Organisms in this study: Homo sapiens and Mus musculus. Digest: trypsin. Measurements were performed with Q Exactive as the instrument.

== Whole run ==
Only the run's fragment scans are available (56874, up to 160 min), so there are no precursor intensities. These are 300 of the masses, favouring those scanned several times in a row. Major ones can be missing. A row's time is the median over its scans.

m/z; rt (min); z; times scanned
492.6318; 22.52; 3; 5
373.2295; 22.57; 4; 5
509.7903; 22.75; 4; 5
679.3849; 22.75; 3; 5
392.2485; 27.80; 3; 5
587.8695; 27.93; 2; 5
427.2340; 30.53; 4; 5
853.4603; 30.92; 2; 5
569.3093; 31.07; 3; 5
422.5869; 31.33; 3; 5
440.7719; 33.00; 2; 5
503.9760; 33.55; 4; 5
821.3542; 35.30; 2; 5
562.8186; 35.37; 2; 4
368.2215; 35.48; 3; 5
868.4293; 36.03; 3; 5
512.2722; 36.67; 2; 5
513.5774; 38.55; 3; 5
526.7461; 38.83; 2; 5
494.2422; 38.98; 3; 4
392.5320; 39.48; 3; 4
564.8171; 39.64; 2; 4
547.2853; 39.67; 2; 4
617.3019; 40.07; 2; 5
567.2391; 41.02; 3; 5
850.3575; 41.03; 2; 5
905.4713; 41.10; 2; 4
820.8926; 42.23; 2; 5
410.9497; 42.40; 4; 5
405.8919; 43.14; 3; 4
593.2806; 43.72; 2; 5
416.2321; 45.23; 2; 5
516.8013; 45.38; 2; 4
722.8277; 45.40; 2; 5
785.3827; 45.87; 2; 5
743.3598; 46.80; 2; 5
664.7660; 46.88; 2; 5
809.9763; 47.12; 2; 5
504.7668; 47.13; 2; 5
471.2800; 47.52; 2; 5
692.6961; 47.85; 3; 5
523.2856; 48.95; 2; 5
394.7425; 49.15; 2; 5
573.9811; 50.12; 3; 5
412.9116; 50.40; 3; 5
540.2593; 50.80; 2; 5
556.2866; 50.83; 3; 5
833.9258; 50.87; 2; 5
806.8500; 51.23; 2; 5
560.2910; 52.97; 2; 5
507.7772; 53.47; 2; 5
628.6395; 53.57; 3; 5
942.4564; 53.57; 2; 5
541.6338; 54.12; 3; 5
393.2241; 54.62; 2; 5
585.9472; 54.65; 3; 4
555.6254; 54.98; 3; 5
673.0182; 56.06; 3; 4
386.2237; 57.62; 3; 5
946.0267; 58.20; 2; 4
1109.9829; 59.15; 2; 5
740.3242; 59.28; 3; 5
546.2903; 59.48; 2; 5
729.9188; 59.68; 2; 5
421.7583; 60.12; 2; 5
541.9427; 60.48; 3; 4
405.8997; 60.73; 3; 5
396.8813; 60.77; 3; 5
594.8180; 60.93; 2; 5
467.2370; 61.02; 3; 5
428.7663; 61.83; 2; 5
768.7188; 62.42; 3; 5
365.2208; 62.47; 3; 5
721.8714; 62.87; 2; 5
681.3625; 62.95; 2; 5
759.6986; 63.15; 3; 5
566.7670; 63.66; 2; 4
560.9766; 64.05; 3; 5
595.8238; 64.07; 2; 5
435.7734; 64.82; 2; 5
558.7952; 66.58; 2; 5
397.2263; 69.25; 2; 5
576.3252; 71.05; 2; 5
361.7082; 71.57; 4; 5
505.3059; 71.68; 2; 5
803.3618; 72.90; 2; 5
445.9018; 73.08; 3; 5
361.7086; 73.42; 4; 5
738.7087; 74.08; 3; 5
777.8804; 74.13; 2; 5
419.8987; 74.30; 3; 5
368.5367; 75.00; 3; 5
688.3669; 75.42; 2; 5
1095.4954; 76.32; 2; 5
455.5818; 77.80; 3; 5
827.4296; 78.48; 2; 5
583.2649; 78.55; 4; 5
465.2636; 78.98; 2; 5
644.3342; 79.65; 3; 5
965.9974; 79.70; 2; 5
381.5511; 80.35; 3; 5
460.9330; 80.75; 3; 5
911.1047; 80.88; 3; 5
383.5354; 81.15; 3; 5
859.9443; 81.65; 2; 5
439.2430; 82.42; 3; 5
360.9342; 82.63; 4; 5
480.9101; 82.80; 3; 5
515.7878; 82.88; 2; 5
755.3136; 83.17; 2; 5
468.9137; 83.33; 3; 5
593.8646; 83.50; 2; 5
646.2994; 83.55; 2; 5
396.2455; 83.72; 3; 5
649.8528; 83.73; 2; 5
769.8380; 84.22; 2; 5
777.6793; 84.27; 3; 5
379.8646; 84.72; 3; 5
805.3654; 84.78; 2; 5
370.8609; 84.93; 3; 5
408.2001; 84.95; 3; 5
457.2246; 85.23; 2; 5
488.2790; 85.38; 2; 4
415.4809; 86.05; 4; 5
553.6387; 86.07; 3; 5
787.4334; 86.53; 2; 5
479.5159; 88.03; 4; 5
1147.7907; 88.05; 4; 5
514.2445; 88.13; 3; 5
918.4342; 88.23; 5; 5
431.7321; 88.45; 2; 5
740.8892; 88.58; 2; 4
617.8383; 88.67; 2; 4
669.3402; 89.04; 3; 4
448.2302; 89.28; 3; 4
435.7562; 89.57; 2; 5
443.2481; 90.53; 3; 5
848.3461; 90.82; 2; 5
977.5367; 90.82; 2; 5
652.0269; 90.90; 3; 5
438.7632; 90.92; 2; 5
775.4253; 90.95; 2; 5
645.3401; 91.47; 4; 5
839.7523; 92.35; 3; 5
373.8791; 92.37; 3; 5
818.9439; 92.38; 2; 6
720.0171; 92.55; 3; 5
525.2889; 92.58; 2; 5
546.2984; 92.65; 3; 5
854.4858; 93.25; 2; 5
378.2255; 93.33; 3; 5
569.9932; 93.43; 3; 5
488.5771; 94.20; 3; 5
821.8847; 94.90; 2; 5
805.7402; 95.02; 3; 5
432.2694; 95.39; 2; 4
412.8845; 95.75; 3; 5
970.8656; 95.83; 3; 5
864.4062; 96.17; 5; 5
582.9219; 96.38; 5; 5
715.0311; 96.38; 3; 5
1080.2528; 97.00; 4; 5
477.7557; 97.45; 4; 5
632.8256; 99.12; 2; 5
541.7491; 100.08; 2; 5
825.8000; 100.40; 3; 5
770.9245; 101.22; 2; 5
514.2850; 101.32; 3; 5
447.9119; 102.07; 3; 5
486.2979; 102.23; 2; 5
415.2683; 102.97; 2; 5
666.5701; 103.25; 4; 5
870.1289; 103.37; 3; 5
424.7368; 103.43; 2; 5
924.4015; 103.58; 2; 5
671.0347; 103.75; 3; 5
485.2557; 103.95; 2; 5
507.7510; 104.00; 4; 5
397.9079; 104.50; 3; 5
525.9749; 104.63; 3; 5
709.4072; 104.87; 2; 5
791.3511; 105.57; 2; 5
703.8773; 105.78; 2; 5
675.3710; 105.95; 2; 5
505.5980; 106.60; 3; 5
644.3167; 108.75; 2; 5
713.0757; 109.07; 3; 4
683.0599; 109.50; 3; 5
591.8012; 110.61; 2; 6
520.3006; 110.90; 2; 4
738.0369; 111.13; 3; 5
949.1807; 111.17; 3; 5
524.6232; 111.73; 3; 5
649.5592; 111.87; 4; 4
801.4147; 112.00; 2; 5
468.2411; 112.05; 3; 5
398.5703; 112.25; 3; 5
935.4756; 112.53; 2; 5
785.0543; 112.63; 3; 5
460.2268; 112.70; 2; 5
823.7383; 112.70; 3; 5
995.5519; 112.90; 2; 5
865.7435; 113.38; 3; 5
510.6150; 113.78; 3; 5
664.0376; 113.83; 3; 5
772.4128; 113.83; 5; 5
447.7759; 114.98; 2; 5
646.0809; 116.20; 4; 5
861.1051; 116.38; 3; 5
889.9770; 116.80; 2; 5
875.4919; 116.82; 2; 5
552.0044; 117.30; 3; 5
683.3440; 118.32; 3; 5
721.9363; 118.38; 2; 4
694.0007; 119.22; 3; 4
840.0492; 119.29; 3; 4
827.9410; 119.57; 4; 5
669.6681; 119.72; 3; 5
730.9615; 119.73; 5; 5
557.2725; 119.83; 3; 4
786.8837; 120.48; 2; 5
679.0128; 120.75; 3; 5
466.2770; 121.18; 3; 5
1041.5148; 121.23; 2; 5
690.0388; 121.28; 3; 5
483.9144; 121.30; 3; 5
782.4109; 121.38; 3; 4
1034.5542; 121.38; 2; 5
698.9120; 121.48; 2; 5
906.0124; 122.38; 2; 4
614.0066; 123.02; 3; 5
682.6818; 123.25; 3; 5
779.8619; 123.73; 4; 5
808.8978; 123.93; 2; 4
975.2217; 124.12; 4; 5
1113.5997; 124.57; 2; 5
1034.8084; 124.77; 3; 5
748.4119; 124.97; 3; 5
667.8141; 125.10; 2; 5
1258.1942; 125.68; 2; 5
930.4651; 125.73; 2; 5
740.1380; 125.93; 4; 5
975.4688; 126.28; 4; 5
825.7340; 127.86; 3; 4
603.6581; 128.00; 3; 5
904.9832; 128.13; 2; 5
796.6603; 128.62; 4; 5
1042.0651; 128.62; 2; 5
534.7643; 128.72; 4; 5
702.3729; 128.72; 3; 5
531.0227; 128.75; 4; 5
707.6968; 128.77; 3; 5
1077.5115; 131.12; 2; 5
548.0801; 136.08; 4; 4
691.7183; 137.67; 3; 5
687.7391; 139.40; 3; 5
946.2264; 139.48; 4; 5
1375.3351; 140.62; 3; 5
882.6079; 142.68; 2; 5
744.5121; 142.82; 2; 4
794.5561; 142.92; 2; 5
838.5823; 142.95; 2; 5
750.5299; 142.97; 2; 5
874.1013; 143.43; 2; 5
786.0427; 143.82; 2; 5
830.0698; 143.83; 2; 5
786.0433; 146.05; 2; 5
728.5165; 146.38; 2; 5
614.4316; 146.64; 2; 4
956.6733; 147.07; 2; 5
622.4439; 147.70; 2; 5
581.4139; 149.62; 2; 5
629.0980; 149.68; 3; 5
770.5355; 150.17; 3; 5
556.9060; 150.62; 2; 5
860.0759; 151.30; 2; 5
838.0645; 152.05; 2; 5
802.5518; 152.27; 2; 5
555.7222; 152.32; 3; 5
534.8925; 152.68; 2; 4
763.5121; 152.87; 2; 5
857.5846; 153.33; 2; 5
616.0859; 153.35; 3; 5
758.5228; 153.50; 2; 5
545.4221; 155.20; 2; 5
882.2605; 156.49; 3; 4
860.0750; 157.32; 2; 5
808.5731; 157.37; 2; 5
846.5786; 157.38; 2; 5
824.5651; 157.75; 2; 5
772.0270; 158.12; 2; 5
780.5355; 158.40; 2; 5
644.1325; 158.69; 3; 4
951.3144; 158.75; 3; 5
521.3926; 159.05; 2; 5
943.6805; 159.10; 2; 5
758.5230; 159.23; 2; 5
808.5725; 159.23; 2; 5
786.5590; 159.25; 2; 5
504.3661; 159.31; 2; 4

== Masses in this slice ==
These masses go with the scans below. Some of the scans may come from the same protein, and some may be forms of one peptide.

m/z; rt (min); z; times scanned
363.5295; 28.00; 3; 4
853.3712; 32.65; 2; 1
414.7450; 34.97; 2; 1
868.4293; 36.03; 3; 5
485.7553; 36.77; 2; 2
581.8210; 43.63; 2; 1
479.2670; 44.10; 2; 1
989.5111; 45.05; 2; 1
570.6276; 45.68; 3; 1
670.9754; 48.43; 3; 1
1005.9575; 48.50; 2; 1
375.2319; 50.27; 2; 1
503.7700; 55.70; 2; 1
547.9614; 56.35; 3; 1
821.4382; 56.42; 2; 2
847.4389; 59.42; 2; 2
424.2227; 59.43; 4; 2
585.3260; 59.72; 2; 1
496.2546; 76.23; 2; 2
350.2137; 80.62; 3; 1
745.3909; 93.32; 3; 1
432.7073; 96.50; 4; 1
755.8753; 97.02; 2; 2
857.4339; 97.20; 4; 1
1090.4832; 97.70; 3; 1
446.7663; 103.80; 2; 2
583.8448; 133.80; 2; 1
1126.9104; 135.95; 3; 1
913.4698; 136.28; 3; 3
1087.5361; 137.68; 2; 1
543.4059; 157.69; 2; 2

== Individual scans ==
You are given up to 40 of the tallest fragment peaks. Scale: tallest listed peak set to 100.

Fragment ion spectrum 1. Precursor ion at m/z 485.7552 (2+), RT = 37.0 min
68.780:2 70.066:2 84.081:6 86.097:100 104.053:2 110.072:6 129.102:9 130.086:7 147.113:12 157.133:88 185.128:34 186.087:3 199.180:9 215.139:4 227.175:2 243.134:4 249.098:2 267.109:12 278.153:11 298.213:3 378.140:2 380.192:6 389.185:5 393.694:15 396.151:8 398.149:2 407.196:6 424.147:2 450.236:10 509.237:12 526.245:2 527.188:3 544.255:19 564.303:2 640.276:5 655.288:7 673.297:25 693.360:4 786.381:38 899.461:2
Best match: ALIEHEMK
Probability: 99%
Competing matches: none in contention
From: Acyl-protein thioesterase 2 (LYPLA2, O95372)
Labelled peaks: 86.097 (imm L/I); 157.133 (a2); 786.381 (y6); 185.128 (b2); 673.297 (y5); 544.255 (y4); 393.694 (y6(2+)); 509.237 (int(IEHE)); 147.113 (y1); 267.109 (int(EH)); 278.153 (y2); 450.236 (y7(2+)); 129.102 (y1-H2O); 199.180 (int(LI-CO)); 396.151 (int(EHE)); 655.288 (y5-H2O); 130.086 (y1-NH3); 84.081 (imm K-NH3); 110.072 (imm H); 407.196 (y3); 380.192 (int(IEH)); 389.185 (y3-H2O); 243.134 (int(IE)); 215.139 (int(IE-CO)); 693.360 (b6); 527.188 (int(EHEM)); 298.213 (b3); 249.098 (int(EH-H2O)); 227.175 (int(LI)); 378.140 (int(EHE-H2O)); 398.149 (int(HEM)); 104.053 (imm M); 899.461 (y7); 526.245 (y4-H2O)

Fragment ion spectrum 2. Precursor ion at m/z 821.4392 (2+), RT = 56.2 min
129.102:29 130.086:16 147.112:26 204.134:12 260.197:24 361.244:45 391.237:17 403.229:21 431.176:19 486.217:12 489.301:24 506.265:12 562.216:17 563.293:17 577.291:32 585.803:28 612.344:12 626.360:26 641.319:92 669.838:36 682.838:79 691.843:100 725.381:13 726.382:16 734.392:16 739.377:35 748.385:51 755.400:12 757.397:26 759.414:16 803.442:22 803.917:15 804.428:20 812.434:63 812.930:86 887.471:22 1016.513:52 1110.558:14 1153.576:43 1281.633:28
Best match: LRENVFQEHQTLK
Probability: 99%
Competing matches: none in contention
From: Src substrate cortactin (CTTN, Q14247)
Labelled peaks: 691.843 (b11(2+)); 641.319 (b10(2+)); 812.930 (precursor-NH3(2+)); 682.838 (b11-H2O(2+)); 812.434 (precursor-H2O(2+)); 1016.513 (b8); 748.385 (b12(2+)); 361.244 (y3); 1153.576 (b9); 739.377 (b12-H2O(2+)); 577.291 (b9(2+)); 129.102 (y1-H2O); 1281.633 (b10); 147.112 (y1); 626.360 (y5); 260.197 (y2); 489.301 (y4); 887.471 (b7); 759.414 (b6); 130.086 (y1-NH3); 612.344 (b5); 755.400 (y6)

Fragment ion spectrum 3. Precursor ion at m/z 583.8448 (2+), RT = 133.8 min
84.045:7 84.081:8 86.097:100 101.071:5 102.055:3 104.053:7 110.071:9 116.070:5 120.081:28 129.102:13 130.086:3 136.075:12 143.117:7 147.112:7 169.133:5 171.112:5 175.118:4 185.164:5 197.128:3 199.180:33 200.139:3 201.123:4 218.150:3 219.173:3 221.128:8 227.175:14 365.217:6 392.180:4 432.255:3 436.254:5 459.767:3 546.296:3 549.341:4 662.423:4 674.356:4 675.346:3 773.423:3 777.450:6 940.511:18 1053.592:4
Best match: ILYDILAFAK
Probability: 99%
Competing matches: none in contention
From: DnaJ homolog subfamily C member 10 (DNAJC10, Q8IXB1)
Labelled peaks: 86.097 (imm L/I); 199.180 (a2); 120.081 (imm F); 940.511 (y8); 227.175 (b2); 129.102 (y1-H2O); 136.075 (imm Y); 84.081 (imm K-NH3); 147.112 (y1); 777.450 (y7); 365.217 (y3); 436.254 (y4); 549.341 (y5); 662.423 (y6); 1053.592 (y9); 201.123 (y2-NH3); 392.180 (int(LYD)); 130.086 (y1-NH3); 200.139 (y2-H2O); 218.150 (y2)

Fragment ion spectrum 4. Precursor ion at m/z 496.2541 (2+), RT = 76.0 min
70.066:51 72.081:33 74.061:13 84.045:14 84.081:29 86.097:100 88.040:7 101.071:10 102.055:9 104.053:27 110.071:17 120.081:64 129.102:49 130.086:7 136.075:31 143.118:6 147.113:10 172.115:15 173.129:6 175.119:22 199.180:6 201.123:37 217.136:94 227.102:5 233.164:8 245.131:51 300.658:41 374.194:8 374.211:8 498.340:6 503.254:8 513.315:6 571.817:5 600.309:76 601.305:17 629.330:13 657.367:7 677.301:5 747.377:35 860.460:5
Best match: MLFPEAQR
Probability: 99%
Competing matches: none in contention
From: Dimethyladenosine transferase 1, mitochondrial (TFB1M, Q8WVM0)
Labelled peaks: 86.097 (imm L/I); 217.136 (a2); 600.309 (y5); 120.081 (imm F); 245.131 (b2); 70.066 (imm P); 300.658 (y5(2+)); 747.377 (y6); 104.053 (imm M); 175.119 (y1); 84.045 (imm E-H2O); 101.071 (imm Q); 102.055 (imm E); 374.211 (y3); 374.194 (y6(2+)); 503.254 (y4); 227.102 (int(PE)); 860.460 (y7)

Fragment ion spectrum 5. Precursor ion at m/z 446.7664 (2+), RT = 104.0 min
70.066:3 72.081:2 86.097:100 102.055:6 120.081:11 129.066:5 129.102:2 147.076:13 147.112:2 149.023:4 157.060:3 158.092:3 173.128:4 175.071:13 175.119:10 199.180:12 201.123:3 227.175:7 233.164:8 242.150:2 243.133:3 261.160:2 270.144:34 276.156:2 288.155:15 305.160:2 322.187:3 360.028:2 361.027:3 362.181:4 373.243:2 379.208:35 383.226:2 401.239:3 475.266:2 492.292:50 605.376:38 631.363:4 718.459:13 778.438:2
Best match: SSLLLGFR
Probability: 99%
Competing matches: none in contention
From: Leucine-rich PPR motif-containing protein, mitochondrial (LRPPRC, P42704)
Labelled peaks: 86.097 (imm L/I); 492.292 (y4); 605.376 (y5); 379.208 (y3); 270.144 (b3-H2O); 288.155 (b3); 147.076 (a2); 718.459 (y6); 175.071 (b2); 199.180 (int(LL-CO)); 120.081 (imm F); 175.119 (y1); 227.175 (int(LL)); 173.128 (int(SL-CO)); 362.181 (y3-NH3); 401.239 (b4); 158.092 (y1-NH3); 157.060 (b2-H2O); 201.123 (int(SL)); 322.187 (y2); 475.266 (y4-NH3); 305.160 (y2-NH3); 383.226 (b4-H2O); 373.243 (a4)

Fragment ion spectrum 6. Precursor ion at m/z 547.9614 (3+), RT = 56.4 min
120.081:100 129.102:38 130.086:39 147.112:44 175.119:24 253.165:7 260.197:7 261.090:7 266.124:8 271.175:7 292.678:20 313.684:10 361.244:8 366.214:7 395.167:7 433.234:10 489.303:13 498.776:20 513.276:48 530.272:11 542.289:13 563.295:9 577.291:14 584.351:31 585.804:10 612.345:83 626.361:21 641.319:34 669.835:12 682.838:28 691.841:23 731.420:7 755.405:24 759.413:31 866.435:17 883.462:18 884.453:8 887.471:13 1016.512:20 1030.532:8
The same neutral mass as scan 2, at another charge and at about the same time. Shared peaks include that scan's b10(2+), b11(2+), y1, y2, y3, y4, y5 and y6.
Best match: LRENVFQEHQTLK
Probability: 99%
Competing matches: none in contention
From: Src substrate cortactin (CTTN, Q14247)
Labelled peaks: 120.081 (imm F); 612.345 (b5); 513.276 (b4); 147.112 (y1); 130.086 (y1-NH3); 129.102 (y1-H2O); 641.319 (b10(2+)); 584.351 (a5); 759.413 (b6); 682.838 (b11-H2O(2+)); 755.405 (y6); 691.841 (b11(2+)); 626.361 (y5); 1016.512 (b8); 883.462 (y7); 866.435 (y7-NH3); 577.291 (b9(2+)); 542.289 (precursor-NH3(3+)); 887.471 (b7); 489.303 (y4); 433.234 (y7-H2O(2+)); 313.684 (y5(2+)); 266.124 (int(HQ)); 361.244 (y3); 1030.532 (y8); 731.420 (a6); 395.167 (int(QEH)); 260.197 (y2); 253.165 (b2-NH3)

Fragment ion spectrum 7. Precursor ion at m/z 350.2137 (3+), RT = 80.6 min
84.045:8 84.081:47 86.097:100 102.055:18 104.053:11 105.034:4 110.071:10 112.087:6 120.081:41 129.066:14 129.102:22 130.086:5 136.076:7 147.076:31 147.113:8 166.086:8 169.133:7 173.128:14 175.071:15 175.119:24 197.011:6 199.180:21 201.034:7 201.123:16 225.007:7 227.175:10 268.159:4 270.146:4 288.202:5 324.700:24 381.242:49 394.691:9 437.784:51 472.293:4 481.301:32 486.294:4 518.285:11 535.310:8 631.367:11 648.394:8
Compared with scan 5, the neutral mass is about 156.10 Da heavier. The peaks in common include scan 5's b2 and y1. Shifted by that mass: that scan's y3 to 535.310 (y4 here), y4 to 648.394 (y5 here).
Best match: SSLLLGFRR
Probability: 99%
Competing matches: none in contention
From: Leucine-rich PPR motif-containing protein, mitochondrial (LRPPRC, P42704)
Labelled peaks: 86.097 (imm L/I); 437.784 (y7(2+)); 381.242 (y6(2+)); 120.081 (imm F); 481.301 (y8(2+)); 147.076 (a2); 175.119 (y1); 324.700 (y5(2+)); 199.180 (int(LL-CO)); 201.123 (int(SL)); 175.071 (b2); 173.128 (int(SL-CO)); 631.367 (y5-NH3); 518.285 (y4-NH3); 227.175 (int(LL)); 535.310 (y4); 648.394 (y5); 112.087 (imm R-NH3); 472.293 (y8-H2O(2+)); 270.146 (b3-H2O); 268.159 (y4(2+))

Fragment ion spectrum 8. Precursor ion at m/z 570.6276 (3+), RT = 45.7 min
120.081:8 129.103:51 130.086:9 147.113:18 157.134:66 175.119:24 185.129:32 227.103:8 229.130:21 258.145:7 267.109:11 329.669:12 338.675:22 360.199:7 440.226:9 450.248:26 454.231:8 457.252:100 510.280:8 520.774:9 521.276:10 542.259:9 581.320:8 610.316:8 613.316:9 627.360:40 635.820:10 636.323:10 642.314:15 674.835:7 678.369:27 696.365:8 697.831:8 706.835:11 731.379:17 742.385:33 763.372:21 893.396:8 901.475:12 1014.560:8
Best match: ALIEHEM(ox)KN(deam)GIPANR
Probability: 98%
Competing matches: none in contention
From: Acyl-protein thioesterase 2 (LYPLA2, O95372)
Labelled peaks: 457.252 (y4); 157.134 (a2); 627.360 (y6); 742.385 (y7); 185.129 (b2); 175.119 (y1); 229.130 (y4(2+)); 763.372 (y13(2+)); 731.379 (y13-CH4SO(2+)); 642.314 (y11(2+)); 267.109 (int(EH)); 706.835 (y12(2+)); 440.226 (y4-NH3); 542.259 (b9(2+)); 610.316 (y11-CH4SO(2+)); 697.831 (y12-H2O(2+)); 360.199 (y3); 674.835 (y12-CH4SO(2+))

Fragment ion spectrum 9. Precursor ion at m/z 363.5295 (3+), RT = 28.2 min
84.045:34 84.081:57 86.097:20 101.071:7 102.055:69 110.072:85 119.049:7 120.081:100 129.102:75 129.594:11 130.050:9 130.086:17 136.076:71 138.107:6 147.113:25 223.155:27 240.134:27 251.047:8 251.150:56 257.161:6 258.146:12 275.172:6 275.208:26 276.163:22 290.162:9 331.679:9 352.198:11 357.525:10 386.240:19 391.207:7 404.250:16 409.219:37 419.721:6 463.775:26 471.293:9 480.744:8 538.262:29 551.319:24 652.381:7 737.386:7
Best match: HLTGEFEKK
Probability: 99%
Competing matches: none in contention
From: GTP-binding nuclear protein Ran (RAN, P62826)
Labelled peaks: 120.081 (imm F); 110.072 (imm H); 129.102 (y1-H2O); 102.055 (imm E); 84.081 (imm K-NH3); 251.150 (b2); 409.219 (b4); 84.045 (imm E-H2O); 538.262 (b5); 240.134 (int(EK-H2O)); 223.155 (a2); 275.208 (y2); 147.113 (y1); 551.319 (y4); 276.163 (y4(2+)); 86.097 (imm L/I); 386.240 (y3-H2O); 130.086 (y1-NH3); 404.250 (y3); 258.146 (int(EK)); 352.198 (b3); 129.594 (y2-NH3(2+)); 357.525 (precursor-H2O(3+)); 331.679 (y5-H2O(2+)); 391.207 (b4-H2O); 737.386 (y6); 419.721 (y7(2+)); 138.107 (y2(2+))

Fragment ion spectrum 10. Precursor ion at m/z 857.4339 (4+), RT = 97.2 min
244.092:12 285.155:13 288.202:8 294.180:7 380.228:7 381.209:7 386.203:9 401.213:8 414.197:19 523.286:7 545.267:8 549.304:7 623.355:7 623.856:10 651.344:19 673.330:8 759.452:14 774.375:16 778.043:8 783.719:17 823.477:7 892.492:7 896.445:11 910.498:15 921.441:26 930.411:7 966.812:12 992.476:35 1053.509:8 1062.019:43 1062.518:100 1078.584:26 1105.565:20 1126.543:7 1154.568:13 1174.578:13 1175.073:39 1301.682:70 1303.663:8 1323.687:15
Best match: AKTQTPPVSPAPQPTEERLPSSPVYEDAASFK picked at isotope +1
Probability: 20%
Competing matches: AKTQTPPVSPAPQ(deam)PTEERLPSSPVYEDAASFK - 15%; something unlisted - 65%
From: Src substrate cortactin (CTTN, Q14247), if the peptide is right
Labelled peaks for the first candidate: 1062.518 (y19(2+) isotope); 1062.019 (y19(2+)); 1175.073 (y21(2+) isotope); 1078.584 (b11); 910.498 (b9); 1174.578 (y21(2+)); 1053.509 (y19-NH3(2+)); 549.304 (int(PPVSPA)); 381.209 (y3); 892.492 (b9-H2O); 523.286 (y5); 1126.543 (y10); 294.180 (y2); 930.411 (y8); 823.477 (b8)

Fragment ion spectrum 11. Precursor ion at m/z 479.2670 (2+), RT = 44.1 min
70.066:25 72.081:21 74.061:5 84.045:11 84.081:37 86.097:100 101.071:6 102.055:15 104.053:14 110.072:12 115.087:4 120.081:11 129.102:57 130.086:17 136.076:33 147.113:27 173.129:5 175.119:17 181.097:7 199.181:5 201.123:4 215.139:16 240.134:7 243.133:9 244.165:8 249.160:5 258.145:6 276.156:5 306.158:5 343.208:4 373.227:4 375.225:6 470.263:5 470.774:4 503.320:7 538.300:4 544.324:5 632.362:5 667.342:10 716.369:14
Best match: (pyro)-QTLEKVEK
Probability: 99%
Competing matches: none in contention
From: Leucine-rich PPR motif-containing protein, mitochondrial (LRPPRC, P42704)
Labelled peaks: 86.097 (imm L/I); 129.102 (y1-H2O); 84.081 (imm K-NH3); 147.113 (y1); 72.081 (imm V); 130.086 (y1-NH3); 102.055 (imm E); 84.045 (a1); 503.320 (y4); 258.145 (y2-H2O); 101.071 (imm Q); 375.225 (y3); 276.156 (y2); 74.061 (imm T); 470.263 (precursor-H2O(2+)); 632.362 (y5); 373.227 (y6(2+))

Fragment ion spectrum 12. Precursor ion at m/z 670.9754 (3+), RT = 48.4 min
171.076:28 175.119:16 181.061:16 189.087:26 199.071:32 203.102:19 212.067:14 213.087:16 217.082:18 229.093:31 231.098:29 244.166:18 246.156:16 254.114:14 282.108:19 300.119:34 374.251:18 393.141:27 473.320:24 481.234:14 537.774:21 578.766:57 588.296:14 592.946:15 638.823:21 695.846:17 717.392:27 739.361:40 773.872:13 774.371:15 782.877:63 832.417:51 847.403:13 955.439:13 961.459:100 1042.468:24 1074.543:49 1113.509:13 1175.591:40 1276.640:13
Best match: ESTESSNTTIEDEDVKAR
Probability: 99%
Competing matches: none in contention
From: Calcium/calmodulin-dependent protein kinase type II subunit delta (CAMK2D, Q13557)
Labelled peaks: 961.459 (y8); 782.877 (y14(2+)); 832.417 (y7); 1074.543 (y9); 739.361 (y13(2+)); 1175.591 (y10); 300.119 (b3-H2O); 199.071 (b2-H2O); 231.098 (int(TE)); 717.392 (y6); 189.087 (a2); 473.320 (y4); 638.823 (y11(2+)); 537.774 (y9(2+)); 203.102 (int(TT)); 217.082 (b2); 374.251 (y3); 695.846 (y12(2+)); 175.119 (y1); 246.156 (y2); 213.087 (int(TE-H2O)); 774.371 (y14-H2O(2+) isotope); 588.296 (y10(2+)); 481.234 (y8(2+)); 847.403 (y15(2+)); 773.872 (y14-H2O(2+)); 1276.640 (y11)

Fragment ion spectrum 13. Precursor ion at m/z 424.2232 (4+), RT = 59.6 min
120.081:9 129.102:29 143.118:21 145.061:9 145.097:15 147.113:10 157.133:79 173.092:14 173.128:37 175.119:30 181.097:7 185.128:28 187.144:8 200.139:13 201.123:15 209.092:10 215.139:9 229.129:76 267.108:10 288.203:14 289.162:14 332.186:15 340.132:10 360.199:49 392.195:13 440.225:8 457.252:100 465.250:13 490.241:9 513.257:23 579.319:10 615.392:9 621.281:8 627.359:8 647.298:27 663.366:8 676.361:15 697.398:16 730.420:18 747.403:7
Relative to scan 8, the neutral mass is about 16.00 Da lighter. Recurring here: that scan's b2, y1, y3, y4, y4(2+) and y6.
Best match: ALIEHEMKN(deam)GIPANR
Probability: 75%
Competing matches: something unlisted - 25%
From: Acyl-protein thioesterase 2 (LYPLA2, O95372), if the peptide is right
Labelled peaks: 457.252 (y4); 157.133 (a2); 229.129 (y4(2+)); 360.199 (y3); 175.119 (y1); 185.128 (b2); 289.162 (y2); 267.108 (int(EH)); 627.359 (y6); 440.225 (y4-NH3)

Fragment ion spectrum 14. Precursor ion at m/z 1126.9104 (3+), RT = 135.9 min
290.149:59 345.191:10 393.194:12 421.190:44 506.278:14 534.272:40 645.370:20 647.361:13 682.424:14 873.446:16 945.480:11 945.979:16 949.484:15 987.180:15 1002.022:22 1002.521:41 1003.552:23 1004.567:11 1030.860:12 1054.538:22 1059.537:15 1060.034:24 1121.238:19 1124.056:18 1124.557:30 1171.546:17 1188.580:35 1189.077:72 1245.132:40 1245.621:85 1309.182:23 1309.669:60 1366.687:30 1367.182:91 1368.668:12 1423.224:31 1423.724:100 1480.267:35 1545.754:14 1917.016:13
Best match: AFAMIIDKLEEDINSSMTNSTAASRPPVTLR
Probability: 90%
Competing matches: none in contention
From: Poly(rC)-binding protein 1 (PCBP1, Q15365)
Labelled peaks: 1423.724 (y26(2+) isotope); 1367.182 (y25(2+) isotope); 1189.077 (y22(2+) isotope); 290.149 (b3); 421.190 (b4); 1002.521 (y19(2+) isotope); 534.272 (b5); 1245.132 (y23(2+)); 1188.580 (y22(2+)); 1423.224 (y26(2+)); 1366.687 (y25(2+)); 1124.557 (y21(2+) isotope); 1060.034 (y20(2+) isotope); 1309.182 (y24(2+)); 1002.022 (y19(2+)); 1121.238 (precursor-NH3(3+)); 1124.056 (y21(2+)); 945.979 (y18(2+) isotope); 873.446 (b8-NH3); 1059.537 (y20(2+)); 506.278 (a5); 682.424 (y6); 647.361 (b6); 393.194 (a4); 945.480 (y18(2+))

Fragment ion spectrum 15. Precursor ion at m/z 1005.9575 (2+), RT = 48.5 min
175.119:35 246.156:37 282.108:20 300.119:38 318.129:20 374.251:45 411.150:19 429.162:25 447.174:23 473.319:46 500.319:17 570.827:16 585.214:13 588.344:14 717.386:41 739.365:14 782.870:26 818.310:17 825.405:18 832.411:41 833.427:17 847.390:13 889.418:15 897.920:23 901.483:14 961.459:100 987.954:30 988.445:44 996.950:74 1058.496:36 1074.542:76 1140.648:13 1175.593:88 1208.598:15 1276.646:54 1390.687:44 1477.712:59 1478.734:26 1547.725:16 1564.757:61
Same neutral mass as scan 12, in a different charge state and at about the same time. The peaks in common include scan 12's y7, y8, y9, y10, y11, y13(2+), y14(2+) and y15(2+).
Best match: ESTESSNTTIEDEDVKAR
Probability: 99%
Competing matches: none in contention
From: Calcium/calmodulin-dependent protein kinase type II subunit delta (CAMK2D, Q13557)
Labelled peaks: 961.459 (y8); 1175.593 (y10); 1074.542 (y9); 996.950 (precursor-H2O(2+)); 1564.757 (y14); 1477.712 (y13); 1276.646 (y11); 473.319 (y4); 374.251 (y3); 1390.687 (y12); 717.386 (y6); 832.411 (y7); 300.119 (b3-H2O); 246.156 (y2); 175.119 (y1); 782.870 (y14(2+)); 429.162 (b4-H2O); 897.920 (y16(2+)); 447.174 (b4); 318.129 (b3); 818.310 (b8-H2O); 1547.725 (y14-NH3); 889.418 (y16-NH3(2+)); 739.365 (y13(2+)); 588.344 (y5); 847.390 (y15(2+))

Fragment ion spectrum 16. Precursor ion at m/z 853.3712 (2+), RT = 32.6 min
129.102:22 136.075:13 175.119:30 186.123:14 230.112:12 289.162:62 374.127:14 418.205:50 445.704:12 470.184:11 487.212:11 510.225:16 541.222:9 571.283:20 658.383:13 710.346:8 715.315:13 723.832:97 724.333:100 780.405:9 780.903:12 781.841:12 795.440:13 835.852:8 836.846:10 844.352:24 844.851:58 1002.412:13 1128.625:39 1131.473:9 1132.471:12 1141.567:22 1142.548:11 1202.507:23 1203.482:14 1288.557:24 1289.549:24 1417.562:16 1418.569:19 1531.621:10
Best match: SGDNLAEENSRDENR
Probability: 99%
Competing matches: none in contention
From: Oxysterol-binding protein-related protein 3 (OSBPL3, Q9H4L5)
Labelled peaks: 724.333 (y12(2+) isotope); 723.832 (y12(2+)); 289.162 (y2); 844.851 (precursor-NH3(2+)); 418.205 (y3); 175.119 (y1); 1289.549 (b12 isotope); 844.352 (precursor-H2O(2+)); 1288.557 (b12); 1202.507 (y10-NH3); 1418.569 (b13 isotope); 510.225 (y8(2+)); 1417.562 (b13); 374.127 (b4); 1002.412 (y8-NH3); 715.315 (y12-NH3(2+)); 1132.471 (y9-NH3 isotope); 445.704 (y7(2+)); 487.212 (b5); 470.184 (b5-NH3); 1531.621 (b14); 1131.473 (y9-NH3); 541.222 (b6-NH3)
Apparently also in the isolation window: GATYGKPVHHGVNQLK/2 at m/z 853.46, with 230.112 (b3); 658.383 (y6); 795.440 (y7); 1128.625 (y10)

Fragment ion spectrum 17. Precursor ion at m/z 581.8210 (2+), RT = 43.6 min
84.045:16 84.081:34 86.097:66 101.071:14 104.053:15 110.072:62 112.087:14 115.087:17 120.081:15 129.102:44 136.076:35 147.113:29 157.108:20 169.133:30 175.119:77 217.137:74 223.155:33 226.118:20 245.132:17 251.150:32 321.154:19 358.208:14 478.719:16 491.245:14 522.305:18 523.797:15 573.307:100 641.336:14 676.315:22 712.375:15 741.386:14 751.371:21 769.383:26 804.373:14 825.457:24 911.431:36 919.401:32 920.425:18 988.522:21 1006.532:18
Best match: RQQVEALYR
Probability: 99%
Competing matches: none in contention
From: Small ribosomal subunit protein uS2m (MRPS2, Q9Y399)
Labelled peaks: 573.307 (precursor-NH3(2+)); 175.119 (y1); 86.097 (imm L/I); 136.076 (imm Y); 825.457 (b7); 988.522 (b8); 157.108 (y1-H2O); 321.154 (y2-NH3); 1006.532 (y8); 522.305 (y4); 84.045 (imm E-H2O); 712.375 (b6); 112.087 (imm R-NH3); 101.071 (imm Q); 641.336 (b5)

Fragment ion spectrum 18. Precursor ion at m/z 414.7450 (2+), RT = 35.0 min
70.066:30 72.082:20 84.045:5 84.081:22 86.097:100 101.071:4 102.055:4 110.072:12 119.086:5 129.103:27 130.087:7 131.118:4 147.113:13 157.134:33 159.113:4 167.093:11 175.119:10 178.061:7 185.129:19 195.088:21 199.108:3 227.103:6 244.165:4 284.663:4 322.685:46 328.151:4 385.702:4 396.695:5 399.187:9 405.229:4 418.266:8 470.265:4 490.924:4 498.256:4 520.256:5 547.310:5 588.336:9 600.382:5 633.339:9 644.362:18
Best match: IAPETAVK
Probability: 75%
Competing matches: IAPESAIK - 20%
Different peptides fit this precursor.
From: Mitochondrial adenyl nucleotide antiporter SLC25A24 (SLC25A24, Q6NUK1), if the peptide is right
Labelled peaks for the first candidate: 86.097 (imm L/I); 322.685 (y6(2+)); 157.134 (a2); 70.066 (imm P); 129.103 (y1-H2O); 84.081 (imm K-NH3); 72.082 (imm V); 185.129 (b2); 644.362 (y6); 147.113 (y1); 399.187 (int(APET)); 418.266 (y4); 130.087 (y1-NH3); 227.103 (int(PE)); 547.310 (y5); 84.045 (imm E-H2O); 102.055 (imm E); 328.151 (int(PET)); 498.256 (int(PETAV)); 199.108 (int(PE-CO))

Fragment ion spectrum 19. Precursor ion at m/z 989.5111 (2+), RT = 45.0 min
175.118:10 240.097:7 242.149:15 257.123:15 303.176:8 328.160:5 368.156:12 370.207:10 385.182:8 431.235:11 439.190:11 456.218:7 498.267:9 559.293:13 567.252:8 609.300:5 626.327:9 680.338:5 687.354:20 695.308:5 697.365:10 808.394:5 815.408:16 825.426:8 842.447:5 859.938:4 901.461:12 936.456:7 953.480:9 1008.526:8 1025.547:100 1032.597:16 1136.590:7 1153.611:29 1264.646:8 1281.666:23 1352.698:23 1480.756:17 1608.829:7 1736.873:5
Best match: LQQQQAQQPLQQQQQR
Probability: 99%
Competing matches: none in contention
From: Integrator complex subunit 7 (INTS7, Q9NVH2)
Labelled peaks: 1025.547 (y8); 1153.611 (y9); 1352.698 (y11); 1281.666 (y10); 687.354 (y5); 1480.756 (y12); 815.408 (y6); 242.149 (b2); 257.123 (int(QQ)); 559.293 (y4); 431.235 (y3); 175.118 (y1); 697.365 (b6); 370.207 (b3); 498.267 (b4); 626.327 (b5); 953.480 (b8); 385.182 (int(QQQ)); 303.176 (y2); 825.426 (b7); 1008.526 (y8-NH3); 1264.646 (y10-NH3); 456.218 (int(QQQA)); 1608.829 (y13); 936.456 (b8-NH3); 1136.590 (y9-NH3); 609.300 (b5-NH3); 680.338 (b6-NH3); 808.394 (b7-NH3); 328.160 (int(QQA)); 1736.873 (y14)

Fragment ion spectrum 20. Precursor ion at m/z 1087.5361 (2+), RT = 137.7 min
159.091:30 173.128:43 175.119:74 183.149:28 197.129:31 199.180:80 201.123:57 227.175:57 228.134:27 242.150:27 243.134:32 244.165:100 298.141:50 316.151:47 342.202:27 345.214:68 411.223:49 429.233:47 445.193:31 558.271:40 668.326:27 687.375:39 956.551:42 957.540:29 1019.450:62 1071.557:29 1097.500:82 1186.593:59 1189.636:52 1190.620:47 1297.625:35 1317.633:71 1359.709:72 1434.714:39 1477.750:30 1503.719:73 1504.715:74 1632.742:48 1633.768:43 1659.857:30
Best match: LIDSLEWMDDGLVNDITPK
Probability: 99%
Competing matches: none in contention
From: Fatty acyl-CoA reductase 1 (FAR1, Q8WVX9)
Labelled peaks: 244.165 (y2); 199.180 (a2); 1504.715 (y13 isotope); 1503.719 (y13); 1317.633 (y12); 345.214 (y3); 1186.593 (y11); 201.123 (int(SL)); 227.175 (b2); 298.141 (int(IDS-H2O)); 411.223 (b4-H2O); 1632.742 (y14); 429.233 (b4); 316.151 (int(IDS)); 173.128 (int(SL-CO)); 956.551 (y9); 687.375 (y6); 243.134 (int(LE)); 445.193 (int(DSLE)); 159.091 (imm W); 1071.557 (y10); 342.202 (b3)

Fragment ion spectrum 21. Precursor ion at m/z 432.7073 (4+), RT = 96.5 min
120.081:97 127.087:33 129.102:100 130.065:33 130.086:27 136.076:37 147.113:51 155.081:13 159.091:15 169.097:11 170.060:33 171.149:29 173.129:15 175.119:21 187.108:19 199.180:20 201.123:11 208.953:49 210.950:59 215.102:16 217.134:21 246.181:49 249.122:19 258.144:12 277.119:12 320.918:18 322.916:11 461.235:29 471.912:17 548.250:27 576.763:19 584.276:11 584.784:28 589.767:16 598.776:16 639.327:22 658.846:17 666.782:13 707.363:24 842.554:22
Best match: GPIKFNVWDTAGQEK with a calcium ion in place of two protons (+37.947 Da); the site is not settled
Probability: 40%
Competing matches: something unlisted - 60%
From: GTP-binding nuclear protein Ran (RAN, P62826) (or a close relative), if the peptide is right
Labelled peaks: 129.102 (y1-H2O); 120.081 (imm F); 147.113 (y1); 127.087 (a2); 461.235 (y4); 548.250 (b9(2+)); 130.086 (y1-NH3); 598.776 (b10(2+)); 589.767 (b10-H2O(2+)); 159.091 (imm W); 155.081 (b2); 666.782 (y11(2+)); 258.144 (y2-H2O)

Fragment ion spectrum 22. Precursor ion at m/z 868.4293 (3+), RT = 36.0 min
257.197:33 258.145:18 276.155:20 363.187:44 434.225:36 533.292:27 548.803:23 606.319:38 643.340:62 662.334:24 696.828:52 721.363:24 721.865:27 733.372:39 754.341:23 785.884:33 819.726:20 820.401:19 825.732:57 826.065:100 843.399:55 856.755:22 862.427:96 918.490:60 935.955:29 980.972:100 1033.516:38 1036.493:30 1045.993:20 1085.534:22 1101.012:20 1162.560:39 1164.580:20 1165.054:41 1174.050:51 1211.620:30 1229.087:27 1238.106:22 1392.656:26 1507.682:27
Best match: KYQQKLEQEENPGNDNTQLAQK
Probability: 60%
Competing matches: something unlisted - 40%
Labelled peaks: 826.065 (y21(3+) isotope); 862.427 (precursor-H2O(3+)); 918.490 (b7); 825.732 (y21(3+)); 843.399 (y15(2+)); 1165.054 (b20(2+)); 1229.087 (b21(2+)); 1238.106 (y21(2+)); 258.145 (y2-NH3)

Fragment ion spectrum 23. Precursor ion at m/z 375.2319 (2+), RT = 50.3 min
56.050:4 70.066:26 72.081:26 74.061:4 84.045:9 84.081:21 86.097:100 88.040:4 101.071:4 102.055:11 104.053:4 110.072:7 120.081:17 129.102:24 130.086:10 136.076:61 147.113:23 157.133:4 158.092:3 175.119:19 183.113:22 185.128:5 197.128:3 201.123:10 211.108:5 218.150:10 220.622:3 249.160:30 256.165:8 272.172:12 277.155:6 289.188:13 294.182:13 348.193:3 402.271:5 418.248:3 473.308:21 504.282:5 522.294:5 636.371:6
Best match: LYAIAAK
Probability: 98%
Competing matches: none in contention
From: Leucine-rich PPR motif-containing protein, mitochondrial (LRPPRC, P42704) (or a close relative)
Labelled peaks: 86.097 (imm L/I); 136.076 (imm Y); 249.160 (a2); 129.102 (y1-H2O); 147.113 (y1); 473.308 (y5); 84.081 (imm K-NH3); 289.188 (y3); 218.150 (y2); 130.086 (y1-NH3); 201.123 (y2-NH3); 256.165 (int(AIA)); 636.371 (y6); 277.155 (b2); 402.271 (y4); 185.128 (int(AI)); 157.133 (int(AI-CO)); 348.193 (b3)

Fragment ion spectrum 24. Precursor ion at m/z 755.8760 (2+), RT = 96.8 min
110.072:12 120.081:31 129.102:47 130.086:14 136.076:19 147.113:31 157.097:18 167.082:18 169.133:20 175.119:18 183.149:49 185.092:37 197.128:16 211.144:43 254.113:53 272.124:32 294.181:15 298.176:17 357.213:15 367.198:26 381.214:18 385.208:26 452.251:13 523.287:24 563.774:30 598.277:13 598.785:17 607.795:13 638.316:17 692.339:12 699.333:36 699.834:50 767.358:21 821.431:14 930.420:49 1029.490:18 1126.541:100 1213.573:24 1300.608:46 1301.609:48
Best match: LPSSPVYEDAASFK
Probability: 99%
Competing matches: none in contention
From: Src substrate cortactin (CTTN, Q14247)
Labelled peaks: 1126.541 (y10); 254.113 (int(PSS-H2O)); 699.834 (y13(2+) isotope); 930.420 (y8); 183.149 (a2); 1301.609 (y12 isotope); 129.102 (y1-H2O); 1300.608 (y12); 211.144 (b2); 185.092 (int(PS)); 699.333 (y13(2+)); 272.124 (int(PSS)); 147.113 (y1); 120.081 (imm F); 563.774 (y10(2+)); 385.208 (b4); 367.198 (b4-H2O); 1213.573 (y11); 523.287 (y5); 767.358 (y7); 169.133 (int(PV-CO)); 136.076 (imm Y); 167.082 (int(PS-H2O)); 1029.490 (y9); 381.214 (y3); 157.097 (int(PS-CO)); 298.176 (b3); 638.316 (y6); 197.128 (int(PV)); 294.181 (y2); 357.213 (a4); 130.086 (y1-NH3); 452.251 (y4)

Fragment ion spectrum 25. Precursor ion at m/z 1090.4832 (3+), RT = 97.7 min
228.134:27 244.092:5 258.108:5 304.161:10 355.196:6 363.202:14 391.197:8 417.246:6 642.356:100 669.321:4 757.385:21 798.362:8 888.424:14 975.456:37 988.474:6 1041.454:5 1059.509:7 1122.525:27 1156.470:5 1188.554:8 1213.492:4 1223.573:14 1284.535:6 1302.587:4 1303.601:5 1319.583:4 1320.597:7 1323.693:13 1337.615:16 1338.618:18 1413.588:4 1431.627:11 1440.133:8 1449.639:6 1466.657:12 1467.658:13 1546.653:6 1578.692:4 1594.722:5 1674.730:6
Best match: AGVYPEKDQAENEDGAQENTFSMDPQLER picked at isotope +1
Probability: 90%
Competing matches: none in contention
From: Dynamin-2 (DNM2, P50570)
Labelled peaks: 642.356 (y5); 975.456 (y8); 1122.525 (y9); 228.134 (b3); 757.385 (y6); 1338.618 (y11 isotope); 1337.615 (y11); 888.424 (y7); 1223.573 (y10); 363.202 (a4); 1467.658 (y12 isotope); 1466.657 (y12); 1431.627 (b13); 304.161 (y2); 391.197 (b4); 1188.554 (b11); 1059.509 (b10); 1320.597 (y11-NH3); 417.246 (y3); 1546.653 (b14); 988.474 (b9); 1449.639 (y12-NH3); 355.196 (int(PEK)); 1674.730 (b16); 258.108 (int(QE)); 1594.722 (y13); 244.092 (int(DQ)); 1303.601 (b12 isotope); 669.321 (int(PEKDQA)); 1302.587 (b12)

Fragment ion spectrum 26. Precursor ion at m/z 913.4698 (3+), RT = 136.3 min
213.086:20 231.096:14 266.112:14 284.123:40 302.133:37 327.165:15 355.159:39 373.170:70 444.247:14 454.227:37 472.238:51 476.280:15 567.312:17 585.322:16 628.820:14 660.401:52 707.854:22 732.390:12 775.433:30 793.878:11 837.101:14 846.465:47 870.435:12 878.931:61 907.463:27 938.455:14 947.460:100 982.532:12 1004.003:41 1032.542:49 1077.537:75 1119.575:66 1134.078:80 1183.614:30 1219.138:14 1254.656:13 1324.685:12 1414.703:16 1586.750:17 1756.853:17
Best match: ETAAVIFLHGLGDTGHSWADALSTIR
Probability: 99%
Competing matches: none in contention
From: Acyl-protein thioesterase 2 (LYPLA2, O95372)
Labelled peaks: 947.460 (y18(2+)); 1134.078 (y21(2+)); 1077.537 (y20(2+)); 373.170 (b4); 1119.575 (y10); 878.931 (y17(2+)); 660.401 (y6); 472.238 (b5); 1032.542 (y9); 846.465 (y8); 1004.003 (y19(2+)); 284.123 (b3-H2O); 355.159 (b4-H2O); 302.133 (b3); 454.227 (b5-H2O); 1183.614 (y22(2+)); 775.433 (y7); 907.463 (precursor-H2O(3+)); 707.854 (y13(2+)); 213.086 (b2-H2O); 1756.853 (y17); 567.312 (b6-H2O); 1586.750 (y15); 585.322 (b6); 1414.703 (y13); 476.280 (y4); 1219.138 (y23(2+)); 938.455 (y18-H2O(2+)); 628.820 (y11(2+)); 231.096 (b2); 1254.656 (y24(2+)); 1324.685 (b13); 982.532 (b9); 732.390 (b7); 793.878 (y15(2+))

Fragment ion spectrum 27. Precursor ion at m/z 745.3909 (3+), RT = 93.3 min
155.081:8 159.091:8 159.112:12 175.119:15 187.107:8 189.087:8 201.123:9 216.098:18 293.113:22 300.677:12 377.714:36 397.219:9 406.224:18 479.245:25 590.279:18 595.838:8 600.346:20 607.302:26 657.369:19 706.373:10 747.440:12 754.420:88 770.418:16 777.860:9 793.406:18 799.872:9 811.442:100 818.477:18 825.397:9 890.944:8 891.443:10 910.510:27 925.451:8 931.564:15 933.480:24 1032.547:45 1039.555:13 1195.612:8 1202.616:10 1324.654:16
Best match: KAGNLTNAYVYEVGPGPGGITR
Probability: 90%
Competing matches: none in contention
From: Dimethyladenosine transferase 1, mitochondrial (TFB1M, Q8WVM0)
Labelled peaks: 811.442 (y9); 754.420 (y8); 1032.547 (b10); 377.714 (y8(2+)); 910.510 (y10); 933.480 (b9); 293.113 (int(YE)); 600.346 (y6); 657.369 (y7); 216.098 (int(TN)); 406.224 (y9(2+)); 770.418 (b8); 1324.654 (b12); 175.119 (y1); 1039.555 (y11); 300.677 (y6(2+)); 1202.616 (y12); 397.219 (y9-H2O(2+)); 155.081 (int(GP)); 1195.612 (b11)

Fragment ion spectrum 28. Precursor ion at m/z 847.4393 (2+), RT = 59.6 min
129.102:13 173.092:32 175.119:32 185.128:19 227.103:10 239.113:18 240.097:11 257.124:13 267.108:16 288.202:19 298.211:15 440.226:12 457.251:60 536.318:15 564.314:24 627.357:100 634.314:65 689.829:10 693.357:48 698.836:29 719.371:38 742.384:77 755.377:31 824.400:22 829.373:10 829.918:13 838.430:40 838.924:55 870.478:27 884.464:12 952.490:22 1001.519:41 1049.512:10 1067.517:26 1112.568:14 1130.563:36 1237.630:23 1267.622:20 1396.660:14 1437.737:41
Compared with scan 8, this peptide measures about 16.00 Da lighter. The peaks in common include that scan's b2, y1, y4, y6 and y7. Moved by the same mass, divided by the ion's charge: that scan's y11(2+) to 634.314, y12(2+) to 698.836, y13(2+) to 755.377.
Best match: ALIEHEMKN(deam)GIPANR
Probability: 99%
Competing matches: none in contention
From: Acyl-protein thioesterase 2 (LYPLA2, O95372)
Labelled peaks: 627.357 (y6); 742.384 (y7); 634.314 (y11(2+)); 457.251 (y4); 838.924 (precursor-NH3(2+)); 693.357 (b6); 1001.519 (y9); 838.430 (precursor-H2O(2+)); 1130.563 (y10); 175.119 (y1); 755.377 (y13(2+)); 698.836 (y12(2+)); 870.478 (y8); 1067.517 (b9); 564.314 (b5); 1237.630 (b11); 952.490 (b8); 824.400 (b7); 1267.622 (y11); 185.128 (b2); 239.113 (int(EH-CO)); 267.108 (int(EH)); 536.318 (a5); 298.211 (b3); 1396.660 (y12); 440.226 (y4-NH3); 689.829 (y12-H2O(2+)); 1049.512 (b9-H2O)

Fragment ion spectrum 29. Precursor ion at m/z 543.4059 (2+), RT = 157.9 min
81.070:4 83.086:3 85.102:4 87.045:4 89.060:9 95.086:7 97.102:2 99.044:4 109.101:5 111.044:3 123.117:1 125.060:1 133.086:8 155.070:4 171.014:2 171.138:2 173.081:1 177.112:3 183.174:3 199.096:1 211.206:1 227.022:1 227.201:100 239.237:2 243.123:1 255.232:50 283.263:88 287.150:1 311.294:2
Best match: no reliable match

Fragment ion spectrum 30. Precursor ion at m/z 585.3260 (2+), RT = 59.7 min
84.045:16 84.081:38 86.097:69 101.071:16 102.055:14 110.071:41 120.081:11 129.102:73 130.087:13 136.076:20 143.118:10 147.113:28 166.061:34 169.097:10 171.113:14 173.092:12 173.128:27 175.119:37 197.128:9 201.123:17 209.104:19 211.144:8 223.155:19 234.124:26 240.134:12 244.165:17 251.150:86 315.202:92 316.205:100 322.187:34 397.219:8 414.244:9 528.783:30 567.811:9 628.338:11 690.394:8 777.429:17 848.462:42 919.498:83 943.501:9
Best match: LHAASYLPAAR
Probability: 99%
Competing matches: none in contention
From: Leucine-rich PPR motif-containing protein, mitochondrial (LRPPRC, P42704)
Labelled peaks: 251.150 (b2); 919.498 (y9); 86.097 (imm L/I); 848.462 (y8); 110.071 (imm H); 175.119 (y1); 322.187 (b3); 528.783 (y10(2+)); 136.076 (imm Y); 223.155 (a2); 209.104 (int(HA)); 777.429 (y7); 240.134 (int(PAA)); 169.097 (int(PA)); 414.244 (y4); 397.219 (y4-NH3); 690.394 (y6); 211.144 (int(LP))

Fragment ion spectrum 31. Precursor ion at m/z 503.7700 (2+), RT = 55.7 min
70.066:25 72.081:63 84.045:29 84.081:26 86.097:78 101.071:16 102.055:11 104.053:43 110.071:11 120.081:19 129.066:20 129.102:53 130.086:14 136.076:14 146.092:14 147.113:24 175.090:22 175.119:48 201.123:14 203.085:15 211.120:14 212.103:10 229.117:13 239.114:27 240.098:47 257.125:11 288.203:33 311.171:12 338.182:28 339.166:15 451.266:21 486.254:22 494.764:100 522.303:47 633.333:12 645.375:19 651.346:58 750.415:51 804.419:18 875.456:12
Best match: QQVEALYR
Probability: 99%
Competing matches: none in contention
From: Small ribosomal subunit protein uS2m (MRPS2, Q9Y399)
Labelled peaks: 494.764 (precursor-H2O(2+)); 86.097 (imm L/I); 72.081 (imm V); 651.346 (y5); 750.415 (y6); 175.119 (y1); 240.098 (b2-NH3); 522.303 (y4); 84.045 (imm E-H2O); 338.182 (y2); 239.114 (b2-H2O); 451.266 (y3); 101.071 (a1); 339.166 (b3-NH3); 136.076 (imm Y); 201.123 (int(VE-CO)); 229.117 (int(VE)); 633.333 (y5-H2O); 102.055 (imm E); 257.125 (b2)

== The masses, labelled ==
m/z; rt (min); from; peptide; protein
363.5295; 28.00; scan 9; HLTGEFEKK; RAN
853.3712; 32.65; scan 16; SGDNLAEENSRDENR; OSBPL3
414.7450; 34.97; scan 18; IAPETAVK (uncertain); SLC25A24, if the peptide is right
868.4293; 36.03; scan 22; KYQQKLEQEENPGNDNTQLAQK (uncertain); -
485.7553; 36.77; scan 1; ALIEHEMK; LYPLA2
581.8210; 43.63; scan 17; RQQVEALYR; MRPS2
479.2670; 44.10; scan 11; (pyro)-QTLEKVEK; LRPPRC
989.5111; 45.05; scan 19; LQQQQAQQPLQQQQQR; INTS7
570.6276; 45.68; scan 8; ALIEHEM(ox)KN(deam)GIPANR; LYPLA2
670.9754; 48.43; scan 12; ESTESSNTTIEDEDVKAR; CAMK2D
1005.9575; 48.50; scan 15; ESTESSNTTIEDEDVKAR; CAMK2D
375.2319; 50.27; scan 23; LYAIAAK; LRPPRC (or a close relative)
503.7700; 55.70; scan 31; QQVEALYR; MRPS2
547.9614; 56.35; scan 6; LRENVFQEHQTLK; CTTN
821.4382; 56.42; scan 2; LRENVFQEHQTLK; CTTN
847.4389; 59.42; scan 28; ALIEHEMKN(deam)GIPANR; LYPLA2
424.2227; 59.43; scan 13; ALIEHEMKN(deam)GIPANR (uncertain); LYPLA2, if the peptide is right
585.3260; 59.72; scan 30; LHAASYLPAAR; LRPPRC
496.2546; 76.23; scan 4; MLFPEAQR; TFB1M
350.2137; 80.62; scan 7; SSLLLGFRR; LRPPRC
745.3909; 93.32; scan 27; KAGNLTNAYVYEVGPGPGGITR; TFB1M
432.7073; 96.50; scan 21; GPIKFNVWDTAGQEK + a calcium ion in place of two protons (+37.947 Da) (site open) (only a guess); RAN (or a close relative), if the peptide is right
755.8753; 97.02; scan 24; LPSSPVYEDAASFK; CTTN
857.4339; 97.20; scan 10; AKTQTPPVSPAPQPTEERLPSSPVYEDAASFK picked at isotope +1 (only a guess); CTTN, if the peptide is right
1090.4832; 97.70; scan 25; AGVYPEKDQAENEDGAQENTFSMDPQLER picked at isotope +1; DNM2
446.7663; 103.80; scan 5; SSLLLGFR; LRPPRC
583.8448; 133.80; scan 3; ILYDILAFAK; DNAJC10
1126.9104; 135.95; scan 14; AFAMIIDKLEEDINSSMTNSTAASRPPVTLR; PCBP1
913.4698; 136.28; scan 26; ETAAVIFLHGLGDTGHSWADALSTIR; LYPLA2
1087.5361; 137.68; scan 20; LIDSLEWMDDGLVNDITPK; FAR1
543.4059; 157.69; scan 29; unknown; -

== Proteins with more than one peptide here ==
- Scans 1, 8, 26 and 28: 3 peptides of Acyl-protein thioesterase 2 (LYPLA2, O95372). These scans cover residues 23-48 and 101-115 of its 231 residues. Scan 13 may belong here too.
- Scans 2, 6 and 24: 2 peptides of Src substrate cortactin (CTTN, Q14247). These scans cover residues 58-70 and 415-428 of its 550 residues. Scan 10 may belong here too.
- Scans 4 and 27: 2 peptides of Dimethyladenosine transferase 1, mitochondrial (TFB1M, Q8WVM0). These scans cover residues 50-71 and 266-273 of its 346 residues.
- Scans 5, 7, 11, 23 and 30: 5 peptides of Leucine-rich PPR motif-containing protein, mitochondrial (LRPPRC, P42704). These scans cover residues 34-44, 58-64, 288-295 and 542-550 of its 1394 residues. 1 of the peptides could also come from a close relative.
- Scans 17 and 31: 2 peptides of Small ribosomal subunit protein uS2m (MRPS2, Q9Y399). These scans cover residues 264-272 of its 296 residues.